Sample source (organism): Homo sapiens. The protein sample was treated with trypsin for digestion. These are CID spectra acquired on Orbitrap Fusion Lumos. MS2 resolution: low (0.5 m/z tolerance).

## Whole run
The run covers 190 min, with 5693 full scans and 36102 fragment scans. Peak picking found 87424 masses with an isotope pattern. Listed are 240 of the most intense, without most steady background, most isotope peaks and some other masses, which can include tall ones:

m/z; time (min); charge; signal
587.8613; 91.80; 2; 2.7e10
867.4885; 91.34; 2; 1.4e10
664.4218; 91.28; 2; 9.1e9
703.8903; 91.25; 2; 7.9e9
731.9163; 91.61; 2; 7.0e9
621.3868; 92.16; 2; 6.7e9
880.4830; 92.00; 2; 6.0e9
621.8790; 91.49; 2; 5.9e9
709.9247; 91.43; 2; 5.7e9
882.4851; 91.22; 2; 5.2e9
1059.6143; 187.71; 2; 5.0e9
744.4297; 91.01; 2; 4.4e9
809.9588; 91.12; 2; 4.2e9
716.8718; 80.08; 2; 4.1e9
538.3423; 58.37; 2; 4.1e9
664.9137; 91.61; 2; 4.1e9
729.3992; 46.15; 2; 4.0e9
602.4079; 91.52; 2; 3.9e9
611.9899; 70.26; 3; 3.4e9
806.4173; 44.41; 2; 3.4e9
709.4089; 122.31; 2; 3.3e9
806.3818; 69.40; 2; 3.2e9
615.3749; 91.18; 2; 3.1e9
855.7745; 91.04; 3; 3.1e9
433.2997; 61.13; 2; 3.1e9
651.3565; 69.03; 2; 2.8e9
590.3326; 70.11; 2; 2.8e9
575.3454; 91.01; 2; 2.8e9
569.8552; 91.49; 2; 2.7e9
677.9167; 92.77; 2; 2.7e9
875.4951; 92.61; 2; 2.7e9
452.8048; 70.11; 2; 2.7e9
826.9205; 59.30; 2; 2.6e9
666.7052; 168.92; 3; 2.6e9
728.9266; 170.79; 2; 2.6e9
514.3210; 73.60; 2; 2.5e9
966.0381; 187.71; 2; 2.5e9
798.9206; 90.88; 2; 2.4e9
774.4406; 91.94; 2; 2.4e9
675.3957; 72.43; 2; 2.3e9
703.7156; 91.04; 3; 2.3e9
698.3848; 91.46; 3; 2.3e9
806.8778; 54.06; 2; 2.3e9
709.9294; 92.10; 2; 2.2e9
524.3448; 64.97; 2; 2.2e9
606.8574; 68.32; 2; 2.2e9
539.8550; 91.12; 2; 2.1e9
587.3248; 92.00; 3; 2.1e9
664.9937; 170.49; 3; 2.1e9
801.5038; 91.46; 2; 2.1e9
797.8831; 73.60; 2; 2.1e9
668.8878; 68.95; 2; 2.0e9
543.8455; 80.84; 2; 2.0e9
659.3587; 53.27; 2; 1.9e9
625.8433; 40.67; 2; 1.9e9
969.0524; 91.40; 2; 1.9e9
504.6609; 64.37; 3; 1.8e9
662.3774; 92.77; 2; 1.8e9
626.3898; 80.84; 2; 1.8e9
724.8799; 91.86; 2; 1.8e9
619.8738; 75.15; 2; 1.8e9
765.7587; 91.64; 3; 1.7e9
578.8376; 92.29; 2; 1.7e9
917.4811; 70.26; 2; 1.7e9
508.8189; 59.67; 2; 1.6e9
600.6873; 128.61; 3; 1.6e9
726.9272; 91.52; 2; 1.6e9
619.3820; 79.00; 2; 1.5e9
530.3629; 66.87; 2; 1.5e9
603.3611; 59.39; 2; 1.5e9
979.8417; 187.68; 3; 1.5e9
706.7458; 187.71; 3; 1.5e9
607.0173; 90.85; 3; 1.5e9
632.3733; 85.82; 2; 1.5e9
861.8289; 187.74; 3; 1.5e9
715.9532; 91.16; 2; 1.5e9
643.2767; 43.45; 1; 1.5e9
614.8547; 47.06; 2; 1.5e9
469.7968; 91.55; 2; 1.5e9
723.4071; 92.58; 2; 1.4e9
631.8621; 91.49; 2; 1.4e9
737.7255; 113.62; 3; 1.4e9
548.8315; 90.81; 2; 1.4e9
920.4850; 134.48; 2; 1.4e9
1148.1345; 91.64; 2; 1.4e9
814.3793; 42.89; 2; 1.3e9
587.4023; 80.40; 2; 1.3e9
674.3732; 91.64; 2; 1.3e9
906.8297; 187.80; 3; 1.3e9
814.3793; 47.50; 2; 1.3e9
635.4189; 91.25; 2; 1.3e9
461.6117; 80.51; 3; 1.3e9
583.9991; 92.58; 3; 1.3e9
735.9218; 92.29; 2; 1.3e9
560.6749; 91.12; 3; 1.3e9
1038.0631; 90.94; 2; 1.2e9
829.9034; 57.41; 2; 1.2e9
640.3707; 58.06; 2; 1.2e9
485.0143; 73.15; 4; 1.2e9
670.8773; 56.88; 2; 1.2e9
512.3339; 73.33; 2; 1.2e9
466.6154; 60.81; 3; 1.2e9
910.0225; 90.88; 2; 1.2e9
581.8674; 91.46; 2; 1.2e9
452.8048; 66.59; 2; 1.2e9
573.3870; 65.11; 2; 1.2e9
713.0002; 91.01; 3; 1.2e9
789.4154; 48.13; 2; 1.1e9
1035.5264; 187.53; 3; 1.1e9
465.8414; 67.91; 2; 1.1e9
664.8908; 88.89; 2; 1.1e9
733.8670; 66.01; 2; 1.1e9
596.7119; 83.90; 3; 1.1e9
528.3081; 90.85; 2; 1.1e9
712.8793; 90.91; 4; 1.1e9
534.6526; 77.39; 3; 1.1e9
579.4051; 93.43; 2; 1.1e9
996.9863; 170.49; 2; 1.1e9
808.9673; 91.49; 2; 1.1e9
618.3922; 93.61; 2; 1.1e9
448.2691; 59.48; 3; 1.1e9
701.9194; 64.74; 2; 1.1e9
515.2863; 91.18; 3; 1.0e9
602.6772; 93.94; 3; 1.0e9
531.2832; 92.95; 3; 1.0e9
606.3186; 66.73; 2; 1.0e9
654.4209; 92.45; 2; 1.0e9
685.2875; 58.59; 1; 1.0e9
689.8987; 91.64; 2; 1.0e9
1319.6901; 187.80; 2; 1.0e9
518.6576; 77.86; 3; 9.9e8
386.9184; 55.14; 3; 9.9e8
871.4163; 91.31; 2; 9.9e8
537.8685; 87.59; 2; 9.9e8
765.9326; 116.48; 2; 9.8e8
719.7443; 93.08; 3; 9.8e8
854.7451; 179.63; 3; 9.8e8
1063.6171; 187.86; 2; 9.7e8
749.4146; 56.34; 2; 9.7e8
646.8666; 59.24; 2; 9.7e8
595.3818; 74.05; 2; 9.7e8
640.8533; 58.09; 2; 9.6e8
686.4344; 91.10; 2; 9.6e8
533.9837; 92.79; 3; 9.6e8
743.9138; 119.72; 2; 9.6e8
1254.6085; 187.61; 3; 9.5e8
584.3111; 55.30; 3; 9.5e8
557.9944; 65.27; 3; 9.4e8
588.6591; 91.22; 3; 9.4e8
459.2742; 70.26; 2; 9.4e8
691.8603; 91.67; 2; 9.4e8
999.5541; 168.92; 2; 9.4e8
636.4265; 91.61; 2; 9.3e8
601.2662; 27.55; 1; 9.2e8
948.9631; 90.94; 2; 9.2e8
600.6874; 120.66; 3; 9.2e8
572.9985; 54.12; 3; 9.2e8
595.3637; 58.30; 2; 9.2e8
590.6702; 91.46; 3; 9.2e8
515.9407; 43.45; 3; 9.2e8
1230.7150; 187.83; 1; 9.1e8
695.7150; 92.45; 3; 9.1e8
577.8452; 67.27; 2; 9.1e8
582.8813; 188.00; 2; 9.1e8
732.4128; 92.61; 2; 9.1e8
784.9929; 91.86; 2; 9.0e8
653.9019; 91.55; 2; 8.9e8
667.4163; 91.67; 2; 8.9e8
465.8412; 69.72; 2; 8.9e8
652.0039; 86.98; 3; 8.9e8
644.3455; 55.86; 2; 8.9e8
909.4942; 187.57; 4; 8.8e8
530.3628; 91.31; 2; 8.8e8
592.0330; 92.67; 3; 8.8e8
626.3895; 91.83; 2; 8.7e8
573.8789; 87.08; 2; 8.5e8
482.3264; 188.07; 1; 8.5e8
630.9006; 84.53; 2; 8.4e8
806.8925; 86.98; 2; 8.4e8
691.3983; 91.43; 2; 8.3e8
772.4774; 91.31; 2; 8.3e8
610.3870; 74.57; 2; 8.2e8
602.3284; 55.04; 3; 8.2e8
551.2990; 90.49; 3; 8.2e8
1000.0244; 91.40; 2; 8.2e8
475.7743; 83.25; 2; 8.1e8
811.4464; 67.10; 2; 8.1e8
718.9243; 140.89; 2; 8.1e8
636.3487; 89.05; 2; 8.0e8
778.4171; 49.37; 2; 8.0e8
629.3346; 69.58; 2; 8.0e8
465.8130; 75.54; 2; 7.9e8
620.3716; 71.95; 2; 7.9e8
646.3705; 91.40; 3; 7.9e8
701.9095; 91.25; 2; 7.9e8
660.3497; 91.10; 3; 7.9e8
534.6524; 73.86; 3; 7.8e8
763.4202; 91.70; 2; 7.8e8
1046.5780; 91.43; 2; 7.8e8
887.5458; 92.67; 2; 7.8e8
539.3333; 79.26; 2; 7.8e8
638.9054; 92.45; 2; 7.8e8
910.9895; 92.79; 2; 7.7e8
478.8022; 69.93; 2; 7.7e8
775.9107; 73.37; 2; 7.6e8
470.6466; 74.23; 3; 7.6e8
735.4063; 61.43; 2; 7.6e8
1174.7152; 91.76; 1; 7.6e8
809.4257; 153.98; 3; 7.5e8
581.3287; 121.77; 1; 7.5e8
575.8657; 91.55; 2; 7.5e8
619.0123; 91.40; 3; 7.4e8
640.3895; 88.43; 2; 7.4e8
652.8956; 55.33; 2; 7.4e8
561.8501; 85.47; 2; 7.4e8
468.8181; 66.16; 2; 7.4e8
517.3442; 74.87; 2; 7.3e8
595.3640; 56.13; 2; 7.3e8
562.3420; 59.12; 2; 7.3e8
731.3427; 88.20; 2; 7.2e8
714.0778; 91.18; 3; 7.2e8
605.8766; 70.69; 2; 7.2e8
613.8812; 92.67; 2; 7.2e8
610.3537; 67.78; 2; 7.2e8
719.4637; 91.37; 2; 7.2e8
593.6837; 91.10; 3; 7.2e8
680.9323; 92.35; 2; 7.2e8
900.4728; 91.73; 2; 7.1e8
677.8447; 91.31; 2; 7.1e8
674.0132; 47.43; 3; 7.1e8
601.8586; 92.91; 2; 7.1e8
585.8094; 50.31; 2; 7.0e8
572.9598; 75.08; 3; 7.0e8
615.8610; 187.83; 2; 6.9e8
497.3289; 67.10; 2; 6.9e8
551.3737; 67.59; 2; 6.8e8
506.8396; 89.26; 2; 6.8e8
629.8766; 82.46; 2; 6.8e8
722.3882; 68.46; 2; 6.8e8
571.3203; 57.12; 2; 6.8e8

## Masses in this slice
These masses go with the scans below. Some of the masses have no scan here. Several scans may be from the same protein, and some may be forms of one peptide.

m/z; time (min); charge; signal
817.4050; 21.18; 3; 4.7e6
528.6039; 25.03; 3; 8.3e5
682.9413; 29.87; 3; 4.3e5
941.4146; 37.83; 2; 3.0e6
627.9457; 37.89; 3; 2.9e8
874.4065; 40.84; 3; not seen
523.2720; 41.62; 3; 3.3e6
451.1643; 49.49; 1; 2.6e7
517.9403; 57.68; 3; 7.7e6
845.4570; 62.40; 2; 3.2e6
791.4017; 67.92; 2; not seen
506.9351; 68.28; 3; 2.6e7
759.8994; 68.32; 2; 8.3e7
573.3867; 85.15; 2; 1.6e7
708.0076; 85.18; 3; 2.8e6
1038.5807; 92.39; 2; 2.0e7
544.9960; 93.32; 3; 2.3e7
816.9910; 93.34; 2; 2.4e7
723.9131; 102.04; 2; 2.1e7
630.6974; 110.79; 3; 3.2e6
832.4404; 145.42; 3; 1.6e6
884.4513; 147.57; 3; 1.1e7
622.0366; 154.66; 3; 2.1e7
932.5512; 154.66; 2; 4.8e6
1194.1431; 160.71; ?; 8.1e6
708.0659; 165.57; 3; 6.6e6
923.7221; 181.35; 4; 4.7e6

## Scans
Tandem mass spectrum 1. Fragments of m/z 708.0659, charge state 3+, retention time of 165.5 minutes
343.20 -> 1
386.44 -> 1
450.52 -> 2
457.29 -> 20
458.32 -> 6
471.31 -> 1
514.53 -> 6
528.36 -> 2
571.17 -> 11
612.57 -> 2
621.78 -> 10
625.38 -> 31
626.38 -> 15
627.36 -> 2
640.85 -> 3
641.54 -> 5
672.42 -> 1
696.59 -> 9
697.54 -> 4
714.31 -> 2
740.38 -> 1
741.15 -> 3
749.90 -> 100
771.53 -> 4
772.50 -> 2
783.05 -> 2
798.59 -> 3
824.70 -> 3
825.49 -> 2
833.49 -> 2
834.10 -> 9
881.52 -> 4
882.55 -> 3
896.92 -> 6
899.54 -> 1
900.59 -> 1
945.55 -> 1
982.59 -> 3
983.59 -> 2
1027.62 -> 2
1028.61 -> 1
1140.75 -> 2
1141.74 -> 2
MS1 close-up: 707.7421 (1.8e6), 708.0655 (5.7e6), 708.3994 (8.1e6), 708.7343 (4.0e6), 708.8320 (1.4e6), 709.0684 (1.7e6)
Peak identities: 457.29 = y4, 528.36 = y5 +A, 625.38 = y6 +P, 696.59 = y7 +A, 881.52 = y9 +GQ, 982.59 = y10 +T, 771.53 = b5, 1027.62 = b7 +QQ, 1140.75 = b8 +L, 571.17 = b8++, 621.78 = b9++ +T, 749.90 = b12++ +GQA, 833.49 = b14++ +PA, 640.85 = b10-H2O++, 458.32 = y4 13C, 626.38 = y6 13C, 697.54 = y7 13C, 772.50 = b5 13C
First choice: [TMT6plex]-VTELVQQLTGQAPAPGQR
Probability correct: 99%
Protein: Ubiquitin-like modifier-activating enzyme 7 (UBA7, P41226)

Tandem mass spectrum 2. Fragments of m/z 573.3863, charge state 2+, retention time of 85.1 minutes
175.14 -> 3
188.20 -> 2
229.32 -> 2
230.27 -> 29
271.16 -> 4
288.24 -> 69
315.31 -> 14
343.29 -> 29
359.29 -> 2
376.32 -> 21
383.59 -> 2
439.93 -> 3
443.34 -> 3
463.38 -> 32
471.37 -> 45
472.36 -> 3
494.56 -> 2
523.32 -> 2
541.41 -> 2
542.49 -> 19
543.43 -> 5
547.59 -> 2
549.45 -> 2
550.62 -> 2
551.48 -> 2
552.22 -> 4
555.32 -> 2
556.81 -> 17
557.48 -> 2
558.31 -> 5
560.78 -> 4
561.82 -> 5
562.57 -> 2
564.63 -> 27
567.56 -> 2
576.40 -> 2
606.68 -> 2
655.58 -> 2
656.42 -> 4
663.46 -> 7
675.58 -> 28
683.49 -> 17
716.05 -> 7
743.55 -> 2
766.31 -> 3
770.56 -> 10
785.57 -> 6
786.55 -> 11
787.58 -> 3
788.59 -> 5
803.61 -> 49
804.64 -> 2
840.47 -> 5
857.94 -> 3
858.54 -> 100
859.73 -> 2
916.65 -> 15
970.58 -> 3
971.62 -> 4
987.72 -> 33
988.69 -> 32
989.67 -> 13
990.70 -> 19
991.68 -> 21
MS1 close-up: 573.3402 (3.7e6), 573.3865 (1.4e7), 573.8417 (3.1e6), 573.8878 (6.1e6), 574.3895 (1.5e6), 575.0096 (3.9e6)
Peak identities: no assignments
First choice: no reliable match

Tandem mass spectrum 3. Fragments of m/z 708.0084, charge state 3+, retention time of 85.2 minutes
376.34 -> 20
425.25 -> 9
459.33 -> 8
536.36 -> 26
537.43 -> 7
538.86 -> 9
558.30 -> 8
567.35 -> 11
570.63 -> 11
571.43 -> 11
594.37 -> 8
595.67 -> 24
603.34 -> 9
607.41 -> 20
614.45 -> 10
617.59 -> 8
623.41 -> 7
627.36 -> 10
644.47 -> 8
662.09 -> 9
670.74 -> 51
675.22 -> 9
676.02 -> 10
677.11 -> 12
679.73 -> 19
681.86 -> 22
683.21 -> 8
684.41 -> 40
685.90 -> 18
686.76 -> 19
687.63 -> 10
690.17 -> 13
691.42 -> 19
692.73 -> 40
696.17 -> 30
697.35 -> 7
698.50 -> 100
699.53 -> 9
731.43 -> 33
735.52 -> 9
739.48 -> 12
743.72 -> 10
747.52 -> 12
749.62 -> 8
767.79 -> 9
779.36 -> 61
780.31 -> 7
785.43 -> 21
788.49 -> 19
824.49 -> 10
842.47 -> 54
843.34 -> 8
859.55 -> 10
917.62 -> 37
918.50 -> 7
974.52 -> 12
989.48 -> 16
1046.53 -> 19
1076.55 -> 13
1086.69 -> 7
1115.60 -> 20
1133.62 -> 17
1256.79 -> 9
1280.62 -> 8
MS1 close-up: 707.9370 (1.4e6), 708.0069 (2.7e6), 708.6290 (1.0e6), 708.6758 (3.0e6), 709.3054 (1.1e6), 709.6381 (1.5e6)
Peak identities: 425.25 = y3 +HIR, 627.36 = y5 +SD, 684.41 = y6 +G, 785.43 = y7 +T, 842.47 = y8 +G, 989.48 = y9 +F, 1076.55 = y10 +S, 538.86 = y10++, 603.34 = y11++ +E, 571.43 = b3 +[TMT6plex]-LS[Formyl]L, 731.43 = b4 +C[Carbamidomethyl], 788.49 = b5 +G, 1046.53 = b7 +EE, 1133.62 = b8 +S, 567.35 = b8++, 1280.62 = b9 +F, 974.52 = b16++, 1115.60 = b8-H2O, 558.30 = b8-H2O++, 739.48 = b12-H2O++, 917.62 = b6 or b15++, 843.34 = y8 13C
First choice: [TMT6plex]-LS[Formyl]LC[Carbamidomethyl]GEESFGTGSDHIR
Probability correct: 85%
Protein: Phosphoglucomutase-1 (PGM1, P36871)

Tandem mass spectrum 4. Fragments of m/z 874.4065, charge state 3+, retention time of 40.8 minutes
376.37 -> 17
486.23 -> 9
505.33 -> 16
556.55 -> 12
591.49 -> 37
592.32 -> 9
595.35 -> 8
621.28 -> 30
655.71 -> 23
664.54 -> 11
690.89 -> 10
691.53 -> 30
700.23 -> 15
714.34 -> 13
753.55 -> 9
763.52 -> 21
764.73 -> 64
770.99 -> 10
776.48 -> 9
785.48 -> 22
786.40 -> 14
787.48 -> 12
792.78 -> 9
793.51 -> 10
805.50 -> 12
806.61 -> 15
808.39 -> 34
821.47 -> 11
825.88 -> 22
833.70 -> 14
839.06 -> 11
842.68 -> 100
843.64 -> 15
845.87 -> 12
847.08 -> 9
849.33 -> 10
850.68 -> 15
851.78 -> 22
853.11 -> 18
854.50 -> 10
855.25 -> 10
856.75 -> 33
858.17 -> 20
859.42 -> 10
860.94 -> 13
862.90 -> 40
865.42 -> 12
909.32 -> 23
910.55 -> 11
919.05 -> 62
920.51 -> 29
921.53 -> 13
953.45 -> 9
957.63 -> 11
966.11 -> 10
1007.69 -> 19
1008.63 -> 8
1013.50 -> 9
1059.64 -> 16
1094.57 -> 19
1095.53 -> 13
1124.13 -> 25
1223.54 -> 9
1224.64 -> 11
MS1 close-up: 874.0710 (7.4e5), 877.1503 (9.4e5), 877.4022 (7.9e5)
Peak identities: 376.37 = y1 +K[TMT6plex], 505.33 = y2 +E, 805.50 = y4 +NW, 920.51 = y5 +S[Formyl], 1007.69 = y6 +S, 1094.57 = y7 +S, 1223.54 = y8 +E, 856.75 = y13++, 595.35 = b3 +[TMT6plex]-LDH, 556.55 = b8++, 621.28 = b9++ +E, 664.54 = b10++ +S, 764.73 = b12++ +AE, 966.11 = b16++, 842.68 = b14-H2O++, 691.53 = y3 or y10++, 921.53 = y5 13C, 1008.63 = y6 13C, 1095.53 = y7 13C
First choice: [TMT6plex]-LDHGEESNESAESSS[Formyl]NWEK[TMT6plex]
Probability correct: 70%
Competing matches: [TMT6plex]-LDHGEESNESAESS[Formyl]SNWEK[TMT6plex] (15%)
Positional isomers that this scan does not fully resolve.
Protein: SWI/SNF-related matrix-associated actin-dependent regulator of chromatin subfamily A containing DEAD/H box 1 (SMARCAD1, Q9H4L7)

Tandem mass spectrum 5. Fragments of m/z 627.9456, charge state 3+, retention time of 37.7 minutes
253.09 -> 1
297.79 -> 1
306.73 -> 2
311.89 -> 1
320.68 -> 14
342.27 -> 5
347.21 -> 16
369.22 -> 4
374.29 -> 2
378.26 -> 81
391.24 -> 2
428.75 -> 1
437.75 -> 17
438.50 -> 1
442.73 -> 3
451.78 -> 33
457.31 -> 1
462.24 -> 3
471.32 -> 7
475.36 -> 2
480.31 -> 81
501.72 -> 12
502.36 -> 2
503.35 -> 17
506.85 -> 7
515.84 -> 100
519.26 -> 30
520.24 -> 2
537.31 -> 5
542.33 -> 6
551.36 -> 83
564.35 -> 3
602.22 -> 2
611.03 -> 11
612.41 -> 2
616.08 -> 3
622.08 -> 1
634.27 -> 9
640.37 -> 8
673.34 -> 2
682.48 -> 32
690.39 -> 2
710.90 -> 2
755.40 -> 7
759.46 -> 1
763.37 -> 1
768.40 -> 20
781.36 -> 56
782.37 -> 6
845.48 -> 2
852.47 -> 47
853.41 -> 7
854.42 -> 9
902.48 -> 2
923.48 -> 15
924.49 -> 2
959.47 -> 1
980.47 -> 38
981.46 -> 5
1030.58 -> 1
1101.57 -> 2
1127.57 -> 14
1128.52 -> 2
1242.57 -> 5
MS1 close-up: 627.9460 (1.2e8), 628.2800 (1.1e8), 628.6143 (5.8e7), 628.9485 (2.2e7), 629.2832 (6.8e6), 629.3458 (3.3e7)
Peak identities: 347.21 = y3 +GDR, 519.26 = y5 +GD, 634.27 = y6 +D, 781.36 = y7 +F, 852.47 = y8 +A, 923.48 = y9 +A, 980.47 = y10 +G, 1127.57 = y11 +F, 564.35 = y11++, 1242.57 = y12 +D, 690.39 = y13++ +H, 374.29 = b2 +[TMT6plex]-SG, 503.35 = b3 +E, 640.37 = b4 +H, 320.68 = b4++, 755.40 = b5 +D, 378.26 = b5++, 902.48 = b6 +F, 451.78 = b6++, 480.31 = b7++ +G, 515.84 = b8++ +A, 1101.57 = b9 +A, 551.36 = b9++, 682.48 = b11++ +FD, 768.40 = b13++ +GD, 854.42 = b15++ +GD, 506.85 = b8-H2O++, 542.33 = b9-H2O++, 616.08 = b10-H2O++, 475.36 = a3, 520.24 = y5 13C, 782.37 = y7 13C, 853.41 = y8 13C, 924.49 = y9 13C, 981.46 = y10 13C, 1128.52 = y11 13C
First choice: [TMT6plex]-SGEHDFGAAFDGDGDR
Probability correct: 99%
Protein: Phosphoglucomutase-1 (PGM1, P36871)

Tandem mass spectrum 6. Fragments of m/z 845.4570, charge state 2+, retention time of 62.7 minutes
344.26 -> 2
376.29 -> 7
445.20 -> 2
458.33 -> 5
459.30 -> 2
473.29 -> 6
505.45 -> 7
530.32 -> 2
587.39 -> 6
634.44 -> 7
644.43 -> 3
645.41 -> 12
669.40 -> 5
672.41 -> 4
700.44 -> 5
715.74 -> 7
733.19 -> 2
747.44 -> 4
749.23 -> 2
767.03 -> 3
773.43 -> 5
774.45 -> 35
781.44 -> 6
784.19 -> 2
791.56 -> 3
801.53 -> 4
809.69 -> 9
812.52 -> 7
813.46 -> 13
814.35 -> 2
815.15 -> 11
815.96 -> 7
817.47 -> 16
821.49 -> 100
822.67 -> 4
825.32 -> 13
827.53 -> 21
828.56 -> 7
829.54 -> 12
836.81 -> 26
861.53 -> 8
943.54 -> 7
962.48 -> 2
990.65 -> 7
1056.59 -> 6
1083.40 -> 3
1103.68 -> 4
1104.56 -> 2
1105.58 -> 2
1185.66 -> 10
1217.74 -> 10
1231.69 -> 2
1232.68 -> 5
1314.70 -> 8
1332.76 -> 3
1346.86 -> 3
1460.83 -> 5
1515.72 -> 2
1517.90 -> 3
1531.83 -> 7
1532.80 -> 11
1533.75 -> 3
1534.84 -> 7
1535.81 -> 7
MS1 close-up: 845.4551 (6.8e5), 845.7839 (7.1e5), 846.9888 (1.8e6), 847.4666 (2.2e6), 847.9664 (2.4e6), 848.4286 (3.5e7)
Peak identities: 376.29 = y1 +K[TMT6plex], 505.45 = y2 +E, 634.44 = y3 +E, 747.44 = y4 +L, 861.53 = y5 +N, 990.65 = y6 +E, 1103.68 = y7 +L, 1217.74 = y8 +N, 1346.86 = y9 +E, 344.26 = b1 +[TMT6plex]-N, 473.29 = b2 +E, 587.39 = b3 +N, 700.44 = b4 +L, 829.54 = b5 +E, 943.54 = b6 +N, 1056.59 = b7 +L, 1185.66 = b8 +E, 1314.70 = b9 +E, 812.52 = b5-NH3, 672.41 = a4, 801.53 = a5, 836.81 = precursor-H2O++, 1104.56 = y7 13C
First choice: [TMT6plex]-NENLENLEEK[TMT6plex]
Probability correct: 99%
Protein: Glycoprotein integral membrane protein 1 (GINM1, Q9NU53)

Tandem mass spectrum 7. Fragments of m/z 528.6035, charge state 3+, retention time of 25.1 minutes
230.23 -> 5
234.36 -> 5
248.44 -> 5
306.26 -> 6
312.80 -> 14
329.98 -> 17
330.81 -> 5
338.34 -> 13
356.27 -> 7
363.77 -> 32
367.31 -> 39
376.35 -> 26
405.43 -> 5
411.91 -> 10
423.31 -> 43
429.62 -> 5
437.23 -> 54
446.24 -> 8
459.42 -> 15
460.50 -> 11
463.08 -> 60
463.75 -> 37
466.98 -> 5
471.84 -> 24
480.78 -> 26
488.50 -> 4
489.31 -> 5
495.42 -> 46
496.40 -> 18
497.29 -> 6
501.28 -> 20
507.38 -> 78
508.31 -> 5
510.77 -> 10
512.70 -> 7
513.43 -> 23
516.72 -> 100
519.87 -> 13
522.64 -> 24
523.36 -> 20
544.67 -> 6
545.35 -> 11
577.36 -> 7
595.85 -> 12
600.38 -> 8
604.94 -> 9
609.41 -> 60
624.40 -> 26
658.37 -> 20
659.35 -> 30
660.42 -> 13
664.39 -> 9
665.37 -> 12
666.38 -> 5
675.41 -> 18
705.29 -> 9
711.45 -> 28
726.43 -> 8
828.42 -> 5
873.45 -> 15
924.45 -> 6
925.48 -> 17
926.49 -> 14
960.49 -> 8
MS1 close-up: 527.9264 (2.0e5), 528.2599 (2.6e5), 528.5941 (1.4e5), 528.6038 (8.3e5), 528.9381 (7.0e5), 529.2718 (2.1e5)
Peak identities: 376.35 = y1 +K[TMT6plex], 523.36 = y2 +M[Oxidation], 624.40 = y3 +T, 312.80 = y3++, 711.45 = y4 +S, 356.27 = y4++, 609.41 = y8++, 367.31 = b1 +[TMT6plex]-H, 306.26 = b3++ +PM[Oxidation], 726.43 = b4 +D, 363.77 = b4++, 873.45 = b5 +F, 437.23 = b5++, 960.49 = b6 +S, 480.78 = b6++, 604.94 = b8++ +TM[Oxidation], 600.38 = y8-H2O++, 446.24 = b2-H2O, 471.84 = b6-H2O++, 595.85 = b8-H2O++
First choice: [TMT6plex]-HPM[Oxidation]DFSTM[Oxidation]K[TMT6plex]
Probability correct: 99%
Protein: Bromodomain-containing protein 7 (BRD7, Q9NPI1)

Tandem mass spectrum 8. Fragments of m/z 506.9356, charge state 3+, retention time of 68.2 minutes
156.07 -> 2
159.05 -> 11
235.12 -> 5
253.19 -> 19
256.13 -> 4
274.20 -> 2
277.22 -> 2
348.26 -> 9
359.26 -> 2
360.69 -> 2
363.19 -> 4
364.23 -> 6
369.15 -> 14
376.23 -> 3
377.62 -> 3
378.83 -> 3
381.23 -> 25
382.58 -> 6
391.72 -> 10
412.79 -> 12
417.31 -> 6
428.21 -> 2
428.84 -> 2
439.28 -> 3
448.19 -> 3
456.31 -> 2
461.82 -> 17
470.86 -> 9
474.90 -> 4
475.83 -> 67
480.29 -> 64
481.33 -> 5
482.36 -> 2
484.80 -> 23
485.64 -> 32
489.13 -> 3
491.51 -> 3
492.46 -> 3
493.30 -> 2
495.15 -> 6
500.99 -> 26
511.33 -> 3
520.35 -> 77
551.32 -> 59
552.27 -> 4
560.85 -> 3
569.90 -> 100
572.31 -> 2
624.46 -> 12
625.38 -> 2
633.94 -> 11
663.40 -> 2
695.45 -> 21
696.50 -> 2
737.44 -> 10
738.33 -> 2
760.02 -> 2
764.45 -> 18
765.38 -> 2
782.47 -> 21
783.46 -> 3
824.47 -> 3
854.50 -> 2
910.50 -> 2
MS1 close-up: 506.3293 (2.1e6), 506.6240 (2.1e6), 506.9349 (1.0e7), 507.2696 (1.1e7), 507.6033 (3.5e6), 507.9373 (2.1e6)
Peak identities: 156.07 = y1 +H, 253.19 = y2 +P, 381.23 = y3 +Q, 480.29 = y4 +V, 551.32 = y5 +A, 737.44 = y6 +W, 369.15 = y6++, 824.47 = y7 +S, 412.79 = y7++, 448.19 = y8++ +A, 359.26 = b1 +[TMT6plex]-E, 456.31 = b2 +P, 624.46 = b4 +PA, 695.45 = b5 +A, 348.26 = b5++, 782.47 = b6 +S, 391.72 = b6++, 484.80 = b7++ +W, 520.35 = b8++ +A, 569.90 = b9++ +V, 633.94 = b10++ +Q, 235.12 = y2-H2O, 363.19 = y3-H2O, 364.23 = y3-NH3, 764.45 = b6-H2O, 475.83 = b7-H2O++, 511.33 = b8-H2O++, 560.85 = b9-H2O++, 500.99 = precursor-H2O+++, 159.05 = Imm-W, 481.33 = y4 13C, 552.27 = y5 13C, 625.38 = b4 13C, 696.50 = b5 13C, 738.33 = y6 13C, 765.38 = b6-H2O 13C, 783.46 = b6 13C
First choice: [TMT6plex]-EPPAASWAVQPH
Probability correct: 99%
Protein: Xaa-Arg dipeptidase (PM20D2, Q8IYS1)

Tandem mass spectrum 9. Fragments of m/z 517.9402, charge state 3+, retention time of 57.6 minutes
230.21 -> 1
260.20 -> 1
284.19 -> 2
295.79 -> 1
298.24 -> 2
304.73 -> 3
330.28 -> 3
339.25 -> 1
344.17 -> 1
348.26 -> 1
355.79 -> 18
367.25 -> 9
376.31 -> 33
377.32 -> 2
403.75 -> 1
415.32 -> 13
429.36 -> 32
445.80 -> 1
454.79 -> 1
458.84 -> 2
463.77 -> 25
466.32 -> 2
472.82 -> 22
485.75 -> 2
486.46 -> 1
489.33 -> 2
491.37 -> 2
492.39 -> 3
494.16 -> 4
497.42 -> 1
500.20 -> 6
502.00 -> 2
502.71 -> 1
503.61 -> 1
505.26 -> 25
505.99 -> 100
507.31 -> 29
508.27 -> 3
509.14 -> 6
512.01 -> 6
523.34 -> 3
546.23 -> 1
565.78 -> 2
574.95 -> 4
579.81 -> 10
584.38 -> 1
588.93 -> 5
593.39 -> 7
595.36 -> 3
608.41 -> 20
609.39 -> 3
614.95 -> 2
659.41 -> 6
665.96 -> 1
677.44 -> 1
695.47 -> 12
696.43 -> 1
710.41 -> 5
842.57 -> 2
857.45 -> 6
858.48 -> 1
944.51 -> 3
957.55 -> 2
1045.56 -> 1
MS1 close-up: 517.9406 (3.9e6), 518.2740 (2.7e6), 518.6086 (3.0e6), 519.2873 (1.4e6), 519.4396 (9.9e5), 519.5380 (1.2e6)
Relative to scan 7, this peptide measures about 31.99 Da lighter. Shared peaks include scan 7's b1 and y1. Moved by the same mass, divided by the ion's charge: that scan's b8++ to 588.93, y8++ to 593.39.
Peak identities: 376.31 = y1 +K[TMT6plex], 507.31 = y2 +M, 608.41 = y3 +T, 304.73 = y3++, 695.47 = y4 +S, 842.57 = y5 +F, 957.55 = y6 +D, 593.39 = y8++ +PM, 367.25 = b1 +[TMT6plex]-H, 595.36 = b3 +PM, 710.41 = b4 +D, 355.79 = b4++, 857.45 = b5 +F, 429.36 = b5++, 944.51 = b6 +S, 472.82 = b6++, 1045.56 = b7 +T, 523.34 = b7++, 588.93 = b8++ +M, 463.77 = b6-H2O++, 579.81 = b8-H2O++, 512.01 = precursor-H2O+++, 377.32 = y1 13C, 508.27 = y2 13C, 609.39 = y3 13C, 696.43 = y4 13C, 858.48 = b5 13C
First choice: [TMT6plex]-HPMDFSTMK[TMT6plex]
Probability correct: 99%
Protein: Bromodomain-containing protein 7 (BRD7, Q9NPI1)

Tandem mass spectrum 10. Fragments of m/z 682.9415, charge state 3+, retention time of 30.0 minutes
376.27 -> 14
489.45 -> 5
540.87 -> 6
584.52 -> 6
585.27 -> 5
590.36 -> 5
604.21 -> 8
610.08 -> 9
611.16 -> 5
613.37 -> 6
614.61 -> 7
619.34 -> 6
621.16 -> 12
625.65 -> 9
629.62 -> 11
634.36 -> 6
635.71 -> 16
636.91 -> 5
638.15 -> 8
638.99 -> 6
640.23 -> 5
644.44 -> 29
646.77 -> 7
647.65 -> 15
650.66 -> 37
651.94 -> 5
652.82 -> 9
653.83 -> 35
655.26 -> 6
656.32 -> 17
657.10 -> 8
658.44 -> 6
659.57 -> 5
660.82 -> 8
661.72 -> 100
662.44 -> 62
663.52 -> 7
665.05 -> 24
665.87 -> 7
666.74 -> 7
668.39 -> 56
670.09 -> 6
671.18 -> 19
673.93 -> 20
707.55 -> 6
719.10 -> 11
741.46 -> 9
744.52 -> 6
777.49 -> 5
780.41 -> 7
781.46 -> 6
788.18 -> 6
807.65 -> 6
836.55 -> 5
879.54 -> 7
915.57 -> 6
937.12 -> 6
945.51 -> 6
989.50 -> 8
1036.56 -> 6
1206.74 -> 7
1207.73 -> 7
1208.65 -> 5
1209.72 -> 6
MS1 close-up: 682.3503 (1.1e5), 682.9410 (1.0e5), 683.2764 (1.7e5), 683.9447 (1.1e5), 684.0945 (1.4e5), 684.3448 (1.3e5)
Peak identities: no assignments
First choice: unidentified

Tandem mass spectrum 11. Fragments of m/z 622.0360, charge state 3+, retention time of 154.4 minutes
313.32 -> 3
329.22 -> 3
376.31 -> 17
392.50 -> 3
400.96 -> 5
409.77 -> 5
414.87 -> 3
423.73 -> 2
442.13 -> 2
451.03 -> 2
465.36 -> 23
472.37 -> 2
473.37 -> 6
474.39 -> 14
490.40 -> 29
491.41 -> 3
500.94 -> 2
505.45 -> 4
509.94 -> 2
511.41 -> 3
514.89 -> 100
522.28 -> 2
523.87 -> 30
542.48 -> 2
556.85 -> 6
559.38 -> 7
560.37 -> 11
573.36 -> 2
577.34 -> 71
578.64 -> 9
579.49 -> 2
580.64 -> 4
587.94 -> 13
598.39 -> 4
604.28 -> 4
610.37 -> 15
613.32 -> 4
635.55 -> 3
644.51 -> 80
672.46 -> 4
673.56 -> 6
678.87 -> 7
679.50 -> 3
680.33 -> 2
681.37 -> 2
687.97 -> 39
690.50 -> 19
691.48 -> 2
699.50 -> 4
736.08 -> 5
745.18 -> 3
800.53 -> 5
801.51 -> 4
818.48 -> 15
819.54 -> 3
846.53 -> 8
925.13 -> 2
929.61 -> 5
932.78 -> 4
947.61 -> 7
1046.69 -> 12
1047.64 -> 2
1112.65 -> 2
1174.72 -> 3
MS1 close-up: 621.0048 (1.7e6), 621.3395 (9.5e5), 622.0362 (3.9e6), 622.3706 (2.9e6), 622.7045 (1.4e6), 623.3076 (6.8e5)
Peak identities: 376.31 = y1 +K[TMT6plex], 490.40 = y2 +N, 577.34 = y3 +S, 690.50 = y4 +L, 818.48 = y5 +Q, 409.77 = y5++, 598.39 = b4, 699.50 = b5 +T, 846.53 = b6 +F, 947.61 = b7 +T, 474.39 = b7++, 1046.69 = b8 +V, 523.87 = b8++, 1174.72 = b9 +Q, 587.94 = b9++, 644.51 = b10++ +L, 687.97 = b11++ +S, 472.37 = y2-H2O, 473.37 = y2-NH3, 559.38 = y3-H2O, 560.37 = y3-NH3, 672.46 = y4-H2O, 800.53 = y5-H2O, 929.61 = b7-H2O, 465.36 = b7-H2O++, 514.89 = b8-H2O++, 491.41 = y2 13C, 691.48 = y4 13C, 819.54 = y5 13C, 1047.64 = b8 13C
First choice: [TMT6plex]-ASPLTFTVQLSNK[TMT6plex]
Probability correct: 99%
Protein: DNA polymerase alpha catalytic subunit (POLA1, P09884)

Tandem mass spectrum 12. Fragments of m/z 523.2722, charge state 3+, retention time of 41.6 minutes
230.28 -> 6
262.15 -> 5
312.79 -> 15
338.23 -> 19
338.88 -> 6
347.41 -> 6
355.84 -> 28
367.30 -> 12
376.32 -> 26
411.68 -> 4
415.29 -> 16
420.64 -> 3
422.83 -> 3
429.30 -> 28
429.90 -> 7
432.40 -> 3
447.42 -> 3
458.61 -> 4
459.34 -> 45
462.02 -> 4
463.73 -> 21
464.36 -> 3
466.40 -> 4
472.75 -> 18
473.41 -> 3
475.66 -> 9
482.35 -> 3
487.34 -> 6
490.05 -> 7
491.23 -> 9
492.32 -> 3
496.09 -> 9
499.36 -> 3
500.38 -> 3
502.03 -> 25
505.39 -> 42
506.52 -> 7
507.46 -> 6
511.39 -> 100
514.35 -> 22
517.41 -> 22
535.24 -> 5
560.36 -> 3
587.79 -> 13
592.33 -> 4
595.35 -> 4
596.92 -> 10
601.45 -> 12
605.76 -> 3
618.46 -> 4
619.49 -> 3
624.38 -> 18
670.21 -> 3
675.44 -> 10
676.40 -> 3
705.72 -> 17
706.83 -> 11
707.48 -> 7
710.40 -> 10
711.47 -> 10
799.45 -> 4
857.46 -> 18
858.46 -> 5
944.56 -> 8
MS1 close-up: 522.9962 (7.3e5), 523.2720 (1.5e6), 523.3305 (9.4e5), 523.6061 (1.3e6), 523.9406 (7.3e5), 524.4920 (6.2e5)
Compared with scan 7, this peptide measures about 15.99 Da lighter. Recurring here: that scan's b1, y1, y3, y3++ and y4. Shifted by that mass, divided by the ion's charge: that scan's b4 to 710.40, b4++ to 355.84, b5 to 857.46, b5++ to 429.30, b6 to 944.56.
Peak identities: 376.32 = y1 +K[TMT6plex], 262.15 = y2++ +M[Oxidation], 624.38 = y3 +T, 312.79 = y3++, 711.47 = y4 +S, 487.34 = y6++ +DF, 601.45 = y8++ +PM, 367.30 = b1 +[TMT6plex]-H, 464.36 = b2 +P, 595.35 = b3 +M, 710.40 = b4 +D, 355.84 = b4++, 857.46 = b5 +F, 429.30 = b5++, 944.56 = b6 +S, 472.75 = b6++, 596.92 = b8++ +TM[Oxidation], 505.39 = y2-H2O, 463.73 = b6-H2O++, 514.35 = b7-H2O++, 587.79 = b8-H2O++, 517.41 = precursor-H2O+++, 506.52 = y2-H2O 13C
First choice: [TMT6plex]-HPMDFSTM[Oxidation]K[TMT6plex]
Probability correct: 99%
Protein: Bromodomain-containing protein 7 (BRD7, Q9NPI1)

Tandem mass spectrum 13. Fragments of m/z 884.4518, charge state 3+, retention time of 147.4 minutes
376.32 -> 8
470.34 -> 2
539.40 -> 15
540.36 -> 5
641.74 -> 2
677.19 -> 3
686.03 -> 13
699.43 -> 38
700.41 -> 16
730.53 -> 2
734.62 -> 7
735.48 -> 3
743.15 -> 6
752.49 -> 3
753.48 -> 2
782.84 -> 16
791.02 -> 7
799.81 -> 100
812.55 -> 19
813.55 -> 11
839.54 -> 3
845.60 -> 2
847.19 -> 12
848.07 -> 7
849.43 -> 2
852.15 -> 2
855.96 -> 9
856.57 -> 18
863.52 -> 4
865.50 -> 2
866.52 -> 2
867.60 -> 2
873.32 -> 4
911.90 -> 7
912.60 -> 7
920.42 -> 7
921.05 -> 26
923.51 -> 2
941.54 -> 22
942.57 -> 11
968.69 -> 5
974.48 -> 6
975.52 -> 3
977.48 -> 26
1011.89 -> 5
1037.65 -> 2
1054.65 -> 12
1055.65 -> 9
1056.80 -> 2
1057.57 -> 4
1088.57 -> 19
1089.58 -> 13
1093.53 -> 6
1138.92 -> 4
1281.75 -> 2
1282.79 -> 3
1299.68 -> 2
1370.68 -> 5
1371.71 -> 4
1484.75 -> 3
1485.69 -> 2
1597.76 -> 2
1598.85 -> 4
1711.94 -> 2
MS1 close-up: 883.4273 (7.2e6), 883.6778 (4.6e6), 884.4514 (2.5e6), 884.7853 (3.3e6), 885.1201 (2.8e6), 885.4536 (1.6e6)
Peak identities: 376.32 = y1 +K[TMT6plex], 539.40 = y2 +Y, 699.43 = y3 +C[Carbamidomethyl], 812.55 = y4 +I, 941.54 = y5 +E, 1054.65 = y6 +L, 1281.75 = y8 +NL, 782.84 = y11++ +PNA, 839.54 = y12++ +N, 730.53 = b5, 845.60 = b6 +D, 974.48 = b7 +E, 1088.57 = b8 +N, 1299.68 = b10 +PN, 1370.68 = b11 +A, 686.03 = b11++, 1484.75 = b12 +N, 743.15 = b12++, 1597.76 = b13 +L, 799.81 = b13++, 855.96 = b14++ +L, 920.42 = b15++ +E, 977.48 = b16++ +I, 847.19 = b14-H2O++, 540.36 = y2 13C, 700.41 = y3 13C, 813.55 = y4 13C, 942.57 = y5 13C, 975.52 = b7 13C, 1055.65 = y6 13C, 1089.58 = b8 13C, 1371.71 = b11 13C, 1485.69 = b12 13C
First choice: [TMT6plex]-SLNADDENPNANLLEIC[Carbamidomethyl]YK[TMT6plex]
Probability correct: 99%
Protein: Serine/threonine-protein phosphatase 6 regulatory subunit 1 (PPP6R1, Q9UPN7)

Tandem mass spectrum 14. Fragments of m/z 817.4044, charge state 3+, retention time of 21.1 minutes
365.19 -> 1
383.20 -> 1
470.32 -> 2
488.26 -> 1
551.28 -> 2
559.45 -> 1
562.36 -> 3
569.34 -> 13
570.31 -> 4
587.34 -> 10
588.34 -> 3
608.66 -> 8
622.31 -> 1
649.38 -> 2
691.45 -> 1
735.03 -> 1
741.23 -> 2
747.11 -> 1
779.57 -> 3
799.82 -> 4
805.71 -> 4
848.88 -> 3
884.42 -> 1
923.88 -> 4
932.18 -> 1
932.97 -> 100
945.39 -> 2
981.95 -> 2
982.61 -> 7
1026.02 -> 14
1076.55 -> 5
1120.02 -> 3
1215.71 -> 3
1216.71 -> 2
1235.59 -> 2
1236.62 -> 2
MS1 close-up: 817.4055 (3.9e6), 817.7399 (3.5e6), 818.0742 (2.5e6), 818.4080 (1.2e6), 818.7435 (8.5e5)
Peak identities: 562.36 = y3 +GEK[TMT6plex], 1215.71 = y9, 608.66 = y9++, 848.88 = y14++, 932.97 = y16++ +PA, 1026.02 = y18++ +SV, 1076.55 = y19++ +T, 1120.02 = y20++ +S, 587.34 = b6, 1235.59 = b13, 779.57 = b16++ +PPQ, 569.34 = b6-H2O, 570.31 = b6-H2O 13C, 588.34 = b6 13C, 1216.71 = y9 13C, 1236.62 = b13 13C
First choice: DPSTSVPASGAHQPPQTTEGEK[TMT6plex]
Probability correct: 99%
Protein: Serine/threonine-protein phosphatase 6 regulatory subunit 1 (PPP6R1, Q9UPN7)

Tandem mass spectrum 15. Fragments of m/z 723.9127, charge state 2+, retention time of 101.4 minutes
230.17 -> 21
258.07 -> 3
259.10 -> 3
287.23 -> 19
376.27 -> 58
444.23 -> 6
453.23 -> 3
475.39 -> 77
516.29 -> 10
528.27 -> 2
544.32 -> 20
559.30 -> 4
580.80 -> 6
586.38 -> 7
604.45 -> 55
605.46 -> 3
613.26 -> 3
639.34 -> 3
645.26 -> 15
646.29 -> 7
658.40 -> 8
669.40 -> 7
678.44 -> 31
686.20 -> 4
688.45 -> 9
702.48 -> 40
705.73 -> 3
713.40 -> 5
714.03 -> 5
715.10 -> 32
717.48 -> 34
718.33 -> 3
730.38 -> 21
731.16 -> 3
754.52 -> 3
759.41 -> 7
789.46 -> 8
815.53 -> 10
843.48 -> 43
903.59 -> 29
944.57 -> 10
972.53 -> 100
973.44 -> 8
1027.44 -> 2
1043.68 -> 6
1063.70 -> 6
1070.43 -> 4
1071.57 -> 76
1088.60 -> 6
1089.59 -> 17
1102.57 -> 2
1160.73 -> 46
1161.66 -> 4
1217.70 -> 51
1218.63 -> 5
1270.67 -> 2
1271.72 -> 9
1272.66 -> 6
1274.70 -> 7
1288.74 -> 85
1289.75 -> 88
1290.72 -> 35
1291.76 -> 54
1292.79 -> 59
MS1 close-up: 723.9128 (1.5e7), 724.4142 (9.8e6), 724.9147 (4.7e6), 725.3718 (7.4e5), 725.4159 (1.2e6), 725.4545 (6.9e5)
Peak identities: 376.27 = y1 +K[TMT6plex], 475.39 = y2 +V, 604.45 = y3 +E, 717.48 = y4 +L, 903.59 = y5 +W, 1063.70 = y6 +C[Carbamidomethyl], 1160.73 = y7 +P, 580.80 = y7++, 287.23 = b1 +[TMT6plex]-G, 544.32 = b3 +PC[Carbamidomethyl], 730.38 = b4 +W, 843.48 = b5 +L, 972.53 = b6 +E, 1071.57 = b7 +V, 586.38 = y3-H2O, 713.40 = b4-NH3, 516.29 = a3, 815.53 = a5, 944.57 = a6, 1043.68 = a7, 715.10 = precursor-H2O++, 605.46 = y3 13C, 718.33 = y4 13C, 973.44 = b6 13C, 1161.66 = y7 13C
First choice: [TMT6plex]-GPC[Carbamidomethyl]WLEVK[TMT6plex]
Probability correct: 99%
Protein: DNA polymerase alpha catalytic subunit (POLA1, P09884)

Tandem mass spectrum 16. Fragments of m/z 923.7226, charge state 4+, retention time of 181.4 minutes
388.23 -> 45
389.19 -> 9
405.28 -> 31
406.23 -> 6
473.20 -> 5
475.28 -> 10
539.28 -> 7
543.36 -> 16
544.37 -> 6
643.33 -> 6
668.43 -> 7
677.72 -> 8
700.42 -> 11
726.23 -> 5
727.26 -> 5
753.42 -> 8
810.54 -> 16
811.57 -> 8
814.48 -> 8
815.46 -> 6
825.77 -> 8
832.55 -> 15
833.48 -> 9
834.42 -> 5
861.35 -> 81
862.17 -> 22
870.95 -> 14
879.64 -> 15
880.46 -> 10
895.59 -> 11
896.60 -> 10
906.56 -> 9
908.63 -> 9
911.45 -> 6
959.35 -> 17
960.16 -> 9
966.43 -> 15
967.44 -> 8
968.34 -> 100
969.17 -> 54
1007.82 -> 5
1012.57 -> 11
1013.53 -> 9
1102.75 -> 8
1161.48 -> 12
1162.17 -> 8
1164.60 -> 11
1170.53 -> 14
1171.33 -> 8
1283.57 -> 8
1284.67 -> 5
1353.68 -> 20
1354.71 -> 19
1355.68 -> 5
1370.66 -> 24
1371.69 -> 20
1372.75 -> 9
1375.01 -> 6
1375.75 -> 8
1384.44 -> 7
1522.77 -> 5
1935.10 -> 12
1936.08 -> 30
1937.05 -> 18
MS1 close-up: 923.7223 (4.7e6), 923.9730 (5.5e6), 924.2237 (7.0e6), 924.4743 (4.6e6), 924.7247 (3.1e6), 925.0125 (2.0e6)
Peak identities: 388.23 = y4, 475.28 = y5 +S, 643.33 = y7 +PA, 700.42 = y8 +G, 1353.68 = y15, 543.36 = b3 +[TMT6plex]-SPE, 753.42 = b5 +PL, 810.54 = b6 +G, 861.35 = b15++, 1935.10 = b17 +LT, 968.34 = b17++, 1170.53 = b21++, 906.56 = b7-NH3, 1007.82 = b18-H2O++, 1161.48 = b21-H2O++, 1375.01 = b26-H2O++, 895.59 = a7, 389.19 = y4 13C, 544.37 = b3 13C, 811.57 = b6 13C, 1354.71 = y15 13C
First choice: [TMT6plex]-SPEPLGLPQSQSAQALTPPPIPN[Deamidated]GSAPEGPASPGSQ
Probability correct: 35%
Competing matches: [TMT6plex]-SPEPLGLPQ[Deamidated]SQSAQALTPPPIPNGSAPEGPASPGSQ (25%); [TMT6plex]-SPEPLGLPQSQ[Deamidated]SAQALTPPPIPNGSAPEGPASPGSQ (25%)
Positional isomers that this scan does not fully resolve.
Protein: Serine/threonine-protein phosphatase 6 regulatory subunit 1 (PPP6R1, Q9UPN7), if the peptide is right

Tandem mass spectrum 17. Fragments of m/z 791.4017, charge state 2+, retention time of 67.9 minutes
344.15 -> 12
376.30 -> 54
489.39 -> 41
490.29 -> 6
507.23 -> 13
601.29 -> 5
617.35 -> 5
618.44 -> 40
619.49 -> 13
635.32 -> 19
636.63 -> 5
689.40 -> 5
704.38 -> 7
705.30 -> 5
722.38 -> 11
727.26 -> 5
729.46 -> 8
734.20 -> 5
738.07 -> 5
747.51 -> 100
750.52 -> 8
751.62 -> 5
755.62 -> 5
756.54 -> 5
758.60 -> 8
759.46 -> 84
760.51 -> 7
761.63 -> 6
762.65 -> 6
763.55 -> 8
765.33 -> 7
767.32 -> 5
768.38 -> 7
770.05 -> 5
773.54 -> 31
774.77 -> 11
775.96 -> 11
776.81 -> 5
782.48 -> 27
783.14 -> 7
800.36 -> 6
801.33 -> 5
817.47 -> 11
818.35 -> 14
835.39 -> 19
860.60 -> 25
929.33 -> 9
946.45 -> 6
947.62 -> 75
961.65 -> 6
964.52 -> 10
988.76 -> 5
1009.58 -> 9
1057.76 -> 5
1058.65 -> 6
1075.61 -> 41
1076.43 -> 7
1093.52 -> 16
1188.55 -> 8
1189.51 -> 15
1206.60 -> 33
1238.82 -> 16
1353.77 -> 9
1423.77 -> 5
Peak identities: 376.30 = y1 +K[TMT6plex], 489.39 = y2 +L, 618.44 = y3 +E, 747.51 = y4 +E, 860.60 = y5 +I, 947.62 = y6 +S, 1075.61 = y7 +Q, 1238.82 = y8 +Y, 1353.77 = y9 +D, 344.15 = b3 +NND, 507.23 = b4 +Y, 635.32 = b5 +Q, 722.38 = b6 +S, 835.39 = b7 +I, 964.52 = b8 +E, 1093.52 = b9 +E, 1206.60 = b10 +L, 729.46 = y4-H2O, 1057.76 = y7-H2O, 1058.65 = y7-NH3, 617.35 = b5-H2O, 704.38 = b6-H2O, 817.47 = b7-H2O, 818.35 = b7-NH3, 946.45 = b8-H2O, 1188.55 = b10-H2O, 1189.51 = b10-NH3, 782.48 = precursor-H2O++, 619.49 = y3 13C
First choice: NNDYQSIEELK[TMT6plex]
Probability correct: 99%
Protein: Bromodomain-containing protein 7 (BRD7, Q9NPI1)

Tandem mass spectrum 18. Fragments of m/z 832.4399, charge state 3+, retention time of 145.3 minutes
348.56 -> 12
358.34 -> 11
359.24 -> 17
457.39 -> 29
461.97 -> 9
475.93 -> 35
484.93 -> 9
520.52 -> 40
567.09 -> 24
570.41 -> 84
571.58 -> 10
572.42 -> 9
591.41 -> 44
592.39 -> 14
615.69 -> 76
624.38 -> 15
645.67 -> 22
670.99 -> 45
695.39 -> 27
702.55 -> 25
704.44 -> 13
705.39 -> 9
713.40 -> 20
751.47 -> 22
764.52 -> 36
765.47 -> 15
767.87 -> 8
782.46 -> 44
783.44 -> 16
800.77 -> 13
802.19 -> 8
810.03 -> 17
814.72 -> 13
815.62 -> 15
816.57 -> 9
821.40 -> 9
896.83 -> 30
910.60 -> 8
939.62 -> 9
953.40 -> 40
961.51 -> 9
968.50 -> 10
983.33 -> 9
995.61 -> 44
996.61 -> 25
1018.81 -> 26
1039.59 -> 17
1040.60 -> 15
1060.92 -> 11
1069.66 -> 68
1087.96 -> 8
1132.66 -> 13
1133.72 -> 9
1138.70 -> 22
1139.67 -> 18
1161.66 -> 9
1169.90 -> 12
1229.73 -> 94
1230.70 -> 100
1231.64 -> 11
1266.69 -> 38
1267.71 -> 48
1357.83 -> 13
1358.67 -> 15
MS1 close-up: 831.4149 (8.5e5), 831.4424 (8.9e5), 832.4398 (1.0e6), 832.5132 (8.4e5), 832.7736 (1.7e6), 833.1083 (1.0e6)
Against scan 8, this peptide measures about 976.51 Da heavier. Shared peaks include scan 8's b1, b4, b5, b6 and b8++. Moved by the same mass: scan 8's y1 to 1132.66 (y9 here), y2 to 1229.73 (y10 here), y3 to 1357.83 (y11 here).
Peak identities: 591.41 = y5, 704.44 = y6 +L, 995.61 = y8 +YQ, 1132.66 = y9 +H, 567.09 = y9++, 1229.73 = y10 +P, 615.69 = y10++, 1357.83 = y11 +Q, 764.52 = y13++ +AV, 713.40 = y19+++, 359.24 = b1 +[TMT6plex]-E, 624.38 = b4 +PPA, 695.39 = b5 +A, 782.46 = b6 +S, 968.50 = b7 +W, 1039.59 = b8 +A, 520.52 = b8++, 1138.70 = b9 +V, 1266.69 = b10 +Q, 896.83 = b14++, 953.40 = b15++ +L, 1087.96 = b18++ +PTA, 592.39 = y5 13C, 783.44 = b6 13C, 996.61 = y8 13C, 1133.72 = y9 13C, 1139.67 = b9 13C
First choice: [TMT6plex]-EPPAASWAVQPHYQLPTAFR
Probability correct: 99%
Protein: Xaa-Arg dipeptidase (PM20D2, Q8IYS1)

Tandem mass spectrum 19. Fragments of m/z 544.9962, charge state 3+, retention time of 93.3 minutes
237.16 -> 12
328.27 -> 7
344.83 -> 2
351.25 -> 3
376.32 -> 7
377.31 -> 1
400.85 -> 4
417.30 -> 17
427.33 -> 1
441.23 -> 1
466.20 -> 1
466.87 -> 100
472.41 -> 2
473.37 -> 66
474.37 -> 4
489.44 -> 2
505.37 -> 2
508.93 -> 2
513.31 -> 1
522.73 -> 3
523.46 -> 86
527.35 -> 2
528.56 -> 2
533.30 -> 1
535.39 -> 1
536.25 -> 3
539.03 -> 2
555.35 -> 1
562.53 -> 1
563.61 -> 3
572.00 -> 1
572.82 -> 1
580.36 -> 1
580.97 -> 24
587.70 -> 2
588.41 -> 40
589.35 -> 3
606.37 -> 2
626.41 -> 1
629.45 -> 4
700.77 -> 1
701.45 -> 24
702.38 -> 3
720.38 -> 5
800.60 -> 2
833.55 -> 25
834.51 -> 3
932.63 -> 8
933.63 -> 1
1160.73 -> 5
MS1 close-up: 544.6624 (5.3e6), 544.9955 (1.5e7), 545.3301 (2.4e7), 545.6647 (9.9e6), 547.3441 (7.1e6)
Peak identities: 376.32 = y1 +K[TMT6plex], 473.37 = y2 +P, 237.16 = y2++, 588.41 = y3 +D, 701.45 = y4 +L, 351.25 = y4++, 400.85 = y5++ +V, 535.39 = b3 +[TMT6plex]-AAY, 606.37 = b4 +A, 720.38 = b6 +GG, 833.55 = b7 +L, 417.30 = b7++, 932.63 = b8 +V, 466.87 = b8++, 523.46 = b9++ +L, 1160.73 = b10 +D, 580.97 = b10++, 629.45 = b11++ +P, 377.31 = y1 13C, 474.37 = y2 13C, 589.35 = y3 13C, 834.51 = b7 13C, 933.63 = b8 13C
First choice: [TMT6plex]-AAYAGGLVLDPK[TMT6plex]
Probability correct: 99%
Protein: DNA polymerase alpha catalytic subunit (POLA1, P09884)

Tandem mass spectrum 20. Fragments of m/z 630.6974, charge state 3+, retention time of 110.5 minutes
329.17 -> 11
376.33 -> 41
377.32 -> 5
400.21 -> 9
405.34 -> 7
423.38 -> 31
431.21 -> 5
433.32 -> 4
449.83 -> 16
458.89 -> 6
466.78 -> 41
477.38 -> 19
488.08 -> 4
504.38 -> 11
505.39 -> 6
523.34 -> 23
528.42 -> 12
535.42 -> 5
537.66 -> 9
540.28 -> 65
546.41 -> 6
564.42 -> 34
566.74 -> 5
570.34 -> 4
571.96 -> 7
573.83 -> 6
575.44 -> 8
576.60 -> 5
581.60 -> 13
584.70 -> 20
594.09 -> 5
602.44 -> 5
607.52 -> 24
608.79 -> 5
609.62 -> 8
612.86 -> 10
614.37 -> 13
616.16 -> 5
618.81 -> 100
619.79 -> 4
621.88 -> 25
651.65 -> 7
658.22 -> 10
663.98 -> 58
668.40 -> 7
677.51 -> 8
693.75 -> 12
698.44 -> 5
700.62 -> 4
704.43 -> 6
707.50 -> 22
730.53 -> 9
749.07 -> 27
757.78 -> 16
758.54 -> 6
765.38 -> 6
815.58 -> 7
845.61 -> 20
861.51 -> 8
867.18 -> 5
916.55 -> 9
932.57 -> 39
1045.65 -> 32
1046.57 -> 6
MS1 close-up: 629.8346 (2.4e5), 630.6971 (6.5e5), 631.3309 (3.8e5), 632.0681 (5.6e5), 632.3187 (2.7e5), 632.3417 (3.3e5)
Peak identities: 376.33 = y1 +K[TMT6plex], 477.38 = y2 +T, 564.42 = y3 +S, 677.51 = y4 +I, 845.61 = y6 +PA, 423.38 = y6++, 488.08 = y7++ +E, 537.66 = y8++ +V, 504.38 = b2 +[TMT6plex]-NC[Carbamidomethyl], 916.55 = b6, 458.89 = b6++, 1045.65 = b7 +E, 523.34 = b7++, 607.52 = b9++ +PA, 663.98 = b10++ +I, 707.50 = b11++ +S, 546.41 = y3-H2O, 528.42 = y8-H2O++, 449.83 = b6-H2O++, 698.44 = b11-H2O++, 749.07 = b12-H2O++, 730.53 = b4 or y5-H2O, 377.32 = y1 13C, 1046.57 = b7 13C
First choice: [TMT6plex]-NC[Carbamidomethyl]LLSVEPAISTK[TMT6plex]
Probability correct: 99%
Protein: Tubulin--tyrosine ligase (TTL, Q8NG68)

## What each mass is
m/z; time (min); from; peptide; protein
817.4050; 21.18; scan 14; DPSTSVPASGAHQPPQTTEGEK[TMT6plex]; PPP6R1
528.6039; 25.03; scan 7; [TMT6plex]-HPM[Oxidation]DFSTM[Oxidation]K[TMT6plex]; BRD7
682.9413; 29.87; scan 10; unlabelled; -
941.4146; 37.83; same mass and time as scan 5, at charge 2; [TMT6plex]-SGEHDFGAAFDGDGDR; PGM1
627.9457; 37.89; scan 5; [TMT6plex]-SGEHDFGAAFDGDGDR; PGM1
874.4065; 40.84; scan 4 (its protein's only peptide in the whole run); [TMT6plex]-LDHGEESNESAESSS[Formyl]NWEK[TMT6plex] (site uncertain); SMARCAD1 (rests on one peptide)
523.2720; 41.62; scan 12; [TMT6plex]-HPMDFSTM[Oxidation]K[TMT6plex]; BRD7
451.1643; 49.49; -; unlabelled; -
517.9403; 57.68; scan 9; [TMT6plex]-HPMDFSTMK[TMT6plex]; BRD7
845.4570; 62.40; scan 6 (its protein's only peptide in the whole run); [TMT6plex]-NENLENLEEK[TMT6plex]; GINM1 (rests on one peptide)
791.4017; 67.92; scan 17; NNDYQSIEELK[TMT6plex]; BRD7
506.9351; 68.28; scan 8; [TMT6plex]-EPPAASWAVQPH; PM20D2
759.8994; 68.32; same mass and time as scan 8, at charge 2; [TMT6plex]-EPPAASWAVQPH; PM20D2
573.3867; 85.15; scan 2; unlabelled; -
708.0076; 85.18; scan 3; [TMT6plex]-LS[Formyl]LC[Carbamidomethyl]GEESFGTGSDHIR; PGM1
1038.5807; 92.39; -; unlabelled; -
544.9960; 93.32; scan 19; [TMT6plex]-AAYAGGLVLDPK[TMT6plex]; POLA1
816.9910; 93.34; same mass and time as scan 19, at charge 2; [TMT6plex]-AAYAGGLVLDPK[TMT6plex]; POLA1
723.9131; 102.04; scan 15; [TMT6plex]-GPC[Carbamidomethyl]WLEVK[TMT6plex]; POLA1
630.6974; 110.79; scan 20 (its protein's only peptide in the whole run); [TMT6plex]-NC[Carbamidomethyl]LLSVEPAISTK[TMT6plex]; TTL (rests on one peptide)
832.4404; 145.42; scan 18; [TMT6plex]-EPPAASWAVQPHYQLPTAFR; PM20D2
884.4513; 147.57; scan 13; [TMT6plex]-SLNADDENPNANLLEIC[Carbamidomethyl]YK[TMT6plex]; PPP6R1
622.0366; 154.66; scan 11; [TMT6plex]-ASPLTFTVQLSNK[TMT6plex]; POLA1
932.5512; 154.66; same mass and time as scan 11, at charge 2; [TMT6plex]-ASPLTFTVQLSNK[TMT6plex]; POLA1
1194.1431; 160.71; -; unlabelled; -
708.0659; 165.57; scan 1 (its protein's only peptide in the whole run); [TMT6plex]-VTELVQQLTGQAPAPGQR; UBA7 (rests on one peptide)
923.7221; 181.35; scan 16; [TMT6plex]-SPEPLGLPQSQSAQALTPPPIPN[Deamidated]GSAPEGPASPGSQ (only a guess); PPP6R1, if the peptide is right

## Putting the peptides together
- Scans 3 and 5: 2 peptides of Phosphoglucomutase-1 (PGM1, P36871). These scans cover residues 278-293 and 371-387 of its 562 residues.
- Scans 7, 9, 12 and 17: 2 peptides of Bromodomain-containing protein 7 (BRD7, Q9NPI1). These scans cover residues 174-182 and 187-197 of its 651 residues.
- Scans 8 and 18: 2 peptides of Xaa-Arg dipeptidase (PM20D2, Q8IYS1). These scans cover residues 69-88 of its 436 residues.
- Scans 11, 15 and 19: 3 peptides of DNA polymerase alpha catalytic subunit (POLA1, P09884). These scans cover residues 495-502, 837-848 and 1317-1329 of its 1462 residues.
- Scans 13 and 14: 2 peptides of Serine/threonine-protein phosphatase 6 regulatory subunit 1 (PPP6R1, Q9UPN7). These scans cover residues 596-614 and 824-845 of its 881 residues. Scan 16 may belong here too.